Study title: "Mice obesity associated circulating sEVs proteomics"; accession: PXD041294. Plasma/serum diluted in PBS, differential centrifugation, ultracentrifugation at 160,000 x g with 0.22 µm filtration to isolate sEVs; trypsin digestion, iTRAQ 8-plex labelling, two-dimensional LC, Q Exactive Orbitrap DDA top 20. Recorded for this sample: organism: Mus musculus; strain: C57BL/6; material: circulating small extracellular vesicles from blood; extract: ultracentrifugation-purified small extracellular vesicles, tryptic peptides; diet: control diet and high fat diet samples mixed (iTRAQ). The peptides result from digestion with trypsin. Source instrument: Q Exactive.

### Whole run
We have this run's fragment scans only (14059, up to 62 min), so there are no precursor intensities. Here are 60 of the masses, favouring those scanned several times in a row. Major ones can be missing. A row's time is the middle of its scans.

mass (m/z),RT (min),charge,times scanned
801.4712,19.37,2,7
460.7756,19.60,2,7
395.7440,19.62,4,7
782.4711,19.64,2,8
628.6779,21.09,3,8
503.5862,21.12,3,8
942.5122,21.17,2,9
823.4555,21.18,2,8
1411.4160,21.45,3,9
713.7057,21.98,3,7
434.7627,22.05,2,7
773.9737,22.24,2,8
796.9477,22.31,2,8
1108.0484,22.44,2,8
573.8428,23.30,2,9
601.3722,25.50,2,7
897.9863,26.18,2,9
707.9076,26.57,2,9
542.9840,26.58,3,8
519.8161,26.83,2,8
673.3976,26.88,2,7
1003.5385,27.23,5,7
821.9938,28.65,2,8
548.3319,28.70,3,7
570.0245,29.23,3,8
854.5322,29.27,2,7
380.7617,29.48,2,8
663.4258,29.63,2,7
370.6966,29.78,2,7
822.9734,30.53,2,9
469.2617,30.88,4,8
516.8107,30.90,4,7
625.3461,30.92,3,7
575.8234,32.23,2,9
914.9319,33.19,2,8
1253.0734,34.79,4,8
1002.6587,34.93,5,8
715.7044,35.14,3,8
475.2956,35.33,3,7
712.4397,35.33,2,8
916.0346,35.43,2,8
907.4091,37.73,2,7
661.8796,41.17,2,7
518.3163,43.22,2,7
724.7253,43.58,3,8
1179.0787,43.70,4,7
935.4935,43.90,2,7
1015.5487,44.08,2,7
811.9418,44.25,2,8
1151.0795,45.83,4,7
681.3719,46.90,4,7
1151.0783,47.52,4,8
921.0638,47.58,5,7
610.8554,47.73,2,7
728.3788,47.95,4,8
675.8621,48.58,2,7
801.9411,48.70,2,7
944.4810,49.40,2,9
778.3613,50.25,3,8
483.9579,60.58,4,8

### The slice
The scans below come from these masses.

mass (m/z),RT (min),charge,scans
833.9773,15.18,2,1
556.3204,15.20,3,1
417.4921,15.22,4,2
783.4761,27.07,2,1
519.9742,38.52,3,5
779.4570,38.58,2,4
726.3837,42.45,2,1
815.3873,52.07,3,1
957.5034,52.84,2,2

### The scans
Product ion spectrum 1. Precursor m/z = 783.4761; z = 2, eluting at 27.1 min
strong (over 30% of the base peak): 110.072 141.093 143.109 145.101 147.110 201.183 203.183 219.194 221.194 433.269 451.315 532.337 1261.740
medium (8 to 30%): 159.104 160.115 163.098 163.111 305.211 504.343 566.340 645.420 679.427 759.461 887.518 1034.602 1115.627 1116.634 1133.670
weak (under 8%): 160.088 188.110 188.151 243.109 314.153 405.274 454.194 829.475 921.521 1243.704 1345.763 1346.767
Peaks accounted for:
| m/z | ion |
|---|---|
| 451.315 | y1 |
| 566.340 | y2 |
| 679.427 | y3 |
| 921.521 | y5 |
| 1034.602 | y6 |
| 1133.670 | y7 |
| 433.269 | b1 |
| 532.337 | b2 |
| 645.420 | b3 |
| 759.461 | b4 |
| 887.518 | b5 |
| 1115.627 | b7 |
| 1116.634 | y7-NH3 |
| 405.274 | a1 |
| 504.343 | a2 |
| 305.211 | whole tag |
Putative peptide: [+304.2054]-QVLNQIDK[+304.2054]
Probability: 99%

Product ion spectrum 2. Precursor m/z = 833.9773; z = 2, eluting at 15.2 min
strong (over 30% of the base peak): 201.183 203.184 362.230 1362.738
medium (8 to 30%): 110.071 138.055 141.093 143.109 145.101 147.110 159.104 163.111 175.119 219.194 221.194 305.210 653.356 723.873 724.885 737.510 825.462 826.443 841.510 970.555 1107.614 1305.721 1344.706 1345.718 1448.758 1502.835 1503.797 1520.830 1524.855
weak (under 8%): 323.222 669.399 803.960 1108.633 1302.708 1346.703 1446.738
Peaks accounted for:
| m/z | ion |
|---|---|
| 175.119 | y1 |
| 841.510 | y4 |
| 970.555 | y5 |
| 1107.614 | y6 |
| 1305.721 | y8 |
| 653.356 | y8++ |
| 362.230 | b1 |
| 826.443 | b5 |
| 825.462 | p-NH3++ |
| 110.071 | Imm-H |
| 305.210 | whole tag |
Putative peptide: [+304.2054]-GPTHEFSK[+304.2054]R
Probability: 99%

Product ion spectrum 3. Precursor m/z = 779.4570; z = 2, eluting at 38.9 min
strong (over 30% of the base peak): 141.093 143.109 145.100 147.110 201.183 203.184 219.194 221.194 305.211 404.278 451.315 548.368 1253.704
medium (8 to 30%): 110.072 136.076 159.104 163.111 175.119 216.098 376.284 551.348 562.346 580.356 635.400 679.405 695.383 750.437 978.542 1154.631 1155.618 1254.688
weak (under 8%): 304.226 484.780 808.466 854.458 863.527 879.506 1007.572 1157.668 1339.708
Peaks accounted for:
| m/z | ion |
|---|---|
| 451.315 | y1 |
| 580.356 | y2 |
| 695.383 | y3 |
| 808.466 | y4 |
| 879.506 | y5 |
| 1007.572 | y6 |
| 1154.631 | y7 |
| 404.278 | b1 |
| 551.348 | b2 |
| 679.405 | b3 |
| 750.437 | b4 |
| 863.527 | b5 |
| 978.542 | b6 |
| 562.346 | y2-H2O |
| 376.284 | a1 |
| 305.211 | whole tag |
Putative peptide: [+304.2054]-VFQALDEK[+304.2054]
Probability: 99%

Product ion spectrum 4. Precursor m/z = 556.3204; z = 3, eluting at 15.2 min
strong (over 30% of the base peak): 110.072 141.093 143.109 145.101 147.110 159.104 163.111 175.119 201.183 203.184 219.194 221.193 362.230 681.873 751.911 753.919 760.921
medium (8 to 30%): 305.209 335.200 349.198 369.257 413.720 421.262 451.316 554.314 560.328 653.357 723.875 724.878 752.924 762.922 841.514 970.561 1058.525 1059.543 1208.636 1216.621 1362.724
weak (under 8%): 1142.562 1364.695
The same neutral mass as scan 2, at another charge and at about the same time. Recurring here: that scan's b1, y1, y4, y5 and y8++.
Peaks accounted for:
| m/z | ion |
|---|---|
| 175.119 | y1 |
| 841.514 | y4 |
| 421.262 | y4++ |
| 970.561 | y5 |
| 554.314 | y6++ |
| 653.357 | y8++ |
| 362.230 | b1 |
| 560.328 | b3 |
| 349.198 | b4++ |
| 413.720 | b5++ |
| 110.072 | Imm-H |
| 305.209 | whole tag |
Putative peptide: [+304.2054]-GPTHEFSK[+304.2054]R
Probability: 99%

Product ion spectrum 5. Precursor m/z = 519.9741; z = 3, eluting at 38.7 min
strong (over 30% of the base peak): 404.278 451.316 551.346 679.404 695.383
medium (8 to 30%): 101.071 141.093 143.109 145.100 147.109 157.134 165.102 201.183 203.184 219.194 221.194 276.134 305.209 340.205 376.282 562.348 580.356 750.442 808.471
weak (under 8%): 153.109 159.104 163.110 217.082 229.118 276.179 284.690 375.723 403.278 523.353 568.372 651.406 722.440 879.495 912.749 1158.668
The same neutral mass as scan 3, in a different charge state and at about the same time. Recurring here: that scan's b2, b3, b4, y1, y2, y3, y4 and y5.
Peaks accounted for:
| m/z | ion |
|---|---|
| 451.316 | y1 |
| 580.356 | y2 |
| 695.383 | y3 |
| 808.471 | y4 |
| 879.495 | y5 |
| 404.278 | b1 |
| 551.346 | b2 |
| 679.404 | b3 |
| 750.442 | b4 |
| 562.348 | y2-H2O |
| 376.282 | a1 |
| 523.353 | a2 |
| 651.406 | a3 |
| 229.118 | int LD |
| 276.134 | int FQ |
| 101.071 | Imm-Q |
| 305.209 | whole tag |
Putative peptide: [+304.2054]-VFQALDEK[+304.2054]
Probability: 99%

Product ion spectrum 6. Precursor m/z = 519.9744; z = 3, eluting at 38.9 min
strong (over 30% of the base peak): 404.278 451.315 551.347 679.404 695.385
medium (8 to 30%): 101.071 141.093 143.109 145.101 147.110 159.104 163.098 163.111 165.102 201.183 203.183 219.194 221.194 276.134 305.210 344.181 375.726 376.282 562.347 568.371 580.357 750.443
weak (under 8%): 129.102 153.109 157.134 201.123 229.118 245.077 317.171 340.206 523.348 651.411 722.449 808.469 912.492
The same precursor as scan 5 and at about the same time. Recurring here: scan 5's b1, b2, b3, b4, y1, y2, y3 and y4.
Peaks accounted for:
| m/z | ion |
|---|---|
| 451.315 | y1 |
| 580.357 | y2 |
| 695.385 | y3 |
| 808.469 | y4 |
| 404.278 | b1 |
| 551.347 | b2 |
| 679.404 | b3 |
| 750.443 | b4 |
| 562.347 | y2-H2O |
| 376.282 | a1 |
| 523.348 | a2 |
| 651.411 | a3 |
| 722.449 | a4 |
| 201.123 | int LD-CO |
| 229.118 | int LD |
| 245.077 | int DE |
| 276.134 | int FQ |
| 101.071 | Imm-Q |
| 305.210 | whole tag |
Putative peptide: [+304.2054]-VFQALDEK[+304.2054]
Probability: 99%

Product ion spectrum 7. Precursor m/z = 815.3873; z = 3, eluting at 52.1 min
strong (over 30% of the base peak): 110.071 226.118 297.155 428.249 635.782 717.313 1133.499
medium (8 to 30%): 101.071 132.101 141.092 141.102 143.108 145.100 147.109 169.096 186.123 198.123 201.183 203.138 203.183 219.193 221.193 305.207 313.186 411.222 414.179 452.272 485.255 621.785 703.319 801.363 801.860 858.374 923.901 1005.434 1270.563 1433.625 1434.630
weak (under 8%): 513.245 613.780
Peaks accounted for:
| m/z | ion |
|---|---|
| 132.101 | y1 |
| 203.138 | y2 |
| 428.249 | y4 |
| 858.374 | b4 |
| 1005.434 | b5 |
| 1133.499 | b6 |
| 1270.563 | b7 |
| 635.782 | b7++ |
| 1433.625 | b8 |
| 717.313 | b8++ |
| 801.363 | b10++ |
| 923.901 | b13++ |
| 313.186 | y3-H2O |
| 411.222 | y4-NH3 |
| 141.102 | int PA-CO |
| 169.096 | int PA |
| 198.123 | int PQ-CO |
| 226.118 | int PQ |
| 297.155 | int APQ |
| 414.179 | int PAMGG |
| 513.245 | int PAMGGV |
| 101.071 | Imm-Q |
| 110.071 | Imm-H |
| 801.860 | b10++ M+1 |
| 1434.630 | b8 M+1 |
Putative peptide: [+304.2054]-FC[+45.9877]QEFQHYPAMGGVAPQAL
Probability: 90%

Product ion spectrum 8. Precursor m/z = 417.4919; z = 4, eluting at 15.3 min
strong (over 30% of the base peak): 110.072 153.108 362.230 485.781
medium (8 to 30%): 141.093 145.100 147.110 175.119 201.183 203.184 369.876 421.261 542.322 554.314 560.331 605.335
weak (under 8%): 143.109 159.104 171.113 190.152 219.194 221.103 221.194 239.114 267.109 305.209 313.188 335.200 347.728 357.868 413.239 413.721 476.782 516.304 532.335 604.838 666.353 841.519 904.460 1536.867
Same neutral mass as scan 4, at another charge and at about the same time. Recurring here: scan 4's b1, b3, b5++, y1, y4, y4++ and y6++.
Peaks accounted for:
| m/z | ion |
|---|---|
| 175.119 | y1 |
| 347.728 | y3++ |
| 841.519 | y4 |
| 421.261 | y4++ |
| 485.781 | y5++ |
| 554.314 | y6++ |
| 369.876 | y6+++ |
| 604.838 | y7++ |
| 362.230 | b1 |
| 560.331 | b3 |
| 413.721 | b5++ |
| 476.782 | y5-H2O++ |
| 542.322 | b3-H2O |
| 532.335 | a3 |
| 413.239 | p-NH3++++ |
| 221.103 | int TH-H2O |
| 239.114 | int TH |
| 267.109 | int HE |
| 110.072 | Imm-H |
Putative peptide: [+304.2054]-GPTHEFSK[+304.2054]R
Probability: 99%

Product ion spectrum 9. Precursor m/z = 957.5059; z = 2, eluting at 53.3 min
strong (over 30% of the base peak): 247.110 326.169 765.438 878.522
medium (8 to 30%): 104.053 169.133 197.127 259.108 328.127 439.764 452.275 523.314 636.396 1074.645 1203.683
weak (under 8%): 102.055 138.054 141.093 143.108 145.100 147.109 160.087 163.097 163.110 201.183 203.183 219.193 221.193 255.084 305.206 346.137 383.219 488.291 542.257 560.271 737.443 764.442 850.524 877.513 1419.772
Peaks accounted for:
| m/z | ion |
|---|---|
| 247.110 | y2 |
| 452.275 | b1 |
| 523.314 | b2 |
| 636.396 | b3 |
| 765.438 | b4 |
| 878.522 | b5 |
| 1074.645 | b7 |
| 1203.683 | b8 |
| 1419.772 | b10-H2O |
| 737.443 | a4 |
| 850.524 | a5 |
| 169.133 | int PV-CO |
| 197.127 | int PV |
| 326.169 | int PVE |
| 560.271 | int PVEFS |
| 102.055 | Imm-E |
| 104.053 | Imm-M |
Putative peptide: [+304.2054]-FALEIPVEFSMVPM
Probability: 99%

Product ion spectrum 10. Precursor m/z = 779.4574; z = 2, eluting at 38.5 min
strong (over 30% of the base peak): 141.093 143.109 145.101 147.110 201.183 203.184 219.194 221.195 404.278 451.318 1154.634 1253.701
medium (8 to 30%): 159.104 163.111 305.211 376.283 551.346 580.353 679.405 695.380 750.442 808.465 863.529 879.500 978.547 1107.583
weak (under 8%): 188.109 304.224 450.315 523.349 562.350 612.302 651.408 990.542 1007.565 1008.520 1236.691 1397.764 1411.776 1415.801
The same neutral mass as scan 5, in a different charge state and at about the same time. Recurring here: scan 5's b2, b3, b4, y1, y2, y3, y4 and y5.
Peaks accounted for:
| m/z | ion |
|---|---|
| 451.318 | y1 |
| 580.353 | y2 |
| 695.380 | y3 |
| 808.465 | y4 |
| 879.500 | y5 |
| 1007.565 | y6 |
| 1154.634 | y7 |
| 404.278 | b1 |
| 551.346 | b2 |
| 679.405 | b3 |
| 750.442 | b4 |
| 863.529 | b5 |
| 978.547 | b6 |
| 1107.583 | b7 |
| 562.350 | y2-H2O |
| 990.542 | y6-NH3 |
| 376.283 | a1 |
| 523.349 | a2 |
| 651.408 | a3 |
| 305.211 | whole tag |
Putative peptide: [+304.2054]-VFQALDEK[+304.2054]
Probability: 99%

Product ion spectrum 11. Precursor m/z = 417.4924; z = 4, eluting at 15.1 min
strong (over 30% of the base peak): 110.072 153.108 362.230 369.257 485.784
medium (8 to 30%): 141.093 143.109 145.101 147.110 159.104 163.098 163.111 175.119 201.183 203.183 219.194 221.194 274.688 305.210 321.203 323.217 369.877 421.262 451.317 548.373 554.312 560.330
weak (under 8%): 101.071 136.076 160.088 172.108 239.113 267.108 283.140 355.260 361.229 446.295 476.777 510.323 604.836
Same neutral mass as scan 4, in a different charge state and at about the same time. Recurring here: scan 4's b1, b3, y1, y4++ and y6++.
Peaks accounted for:
| m/z | ion |
|---|---|
| 175.119 | y1 |
| 421.262 | y4++ |
| 485.784 | y5++ |
| 554.312 | y6++ |
| 369.877 | y6+++ |
| 604.836 | y7++ |
| 362.230 | b1 |
| 560.330 | b3 |
| 476.777 | y5-H2O++ |
| 110.072 | Imm-H |
| 305.210 | whole tag |
Putative peptide: [+304.2054]-GPTHEFSK[+304.2054]R
Probability: 99%

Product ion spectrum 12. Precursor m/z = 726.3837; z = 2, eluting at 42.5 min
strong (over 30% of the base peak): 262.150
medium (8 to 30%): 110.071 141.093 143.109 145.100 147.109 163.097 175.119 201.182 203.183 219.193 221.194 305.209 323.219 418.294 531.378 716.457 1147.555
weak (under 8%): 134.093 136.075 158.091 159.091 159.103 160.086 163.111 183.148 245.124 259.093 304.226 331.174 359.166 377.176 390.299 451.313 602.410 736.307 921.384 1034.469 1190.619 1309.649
Peaks accounted for:
| m/z | ion |
|---|---|
| 175.119 | y1 |
| 262.150 | y2 |
| 377.176 | y3 |
| 921.384 | y8 |
| 1034.469 | y9 |
| 418.294 | b1 |
| 531.378 | b2 |
| 602.410 | b3 |
| 1190.619 | b8 |
| 158.091 | y1-NH3 |
| 245.124 | y2-NH3 |
| 359.166 | y3-H2O |
| 390.299 | a1 |
| 305.209 | whole tag |
Putative peptide: [+304.2054]-LLALC[+45.9877]PNDSR
Probability: 90%

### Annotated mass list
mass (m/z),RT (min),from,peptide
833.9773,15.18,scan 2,[+304.2054]-GPTHEFSK[+304.2054]R
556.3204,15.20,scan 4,[+304.2054]-GPTHEFSK[+304.2054]R
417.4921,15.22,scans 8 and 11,[+304.2054]-GPTHEFSK[+304.2054]R
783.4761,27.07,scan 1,[+304.2054]-QVLNQIDK[+304.2054]
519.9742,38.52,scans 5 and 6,[+304.2054]-VFQALDEK[+304.2054]
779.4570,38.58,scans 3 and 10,[+304.2054]-VFQALDEK[+304.2054]
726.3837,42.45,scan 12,[+304.2054]-LLALC[+45.9877]PNDSR
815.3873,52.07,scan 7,[+304.2054]-FC[+45.9877]QEFQHYPAMGGVAPQAL
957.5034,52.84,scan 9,[+304.2054]-FALEIPVEFSMVPM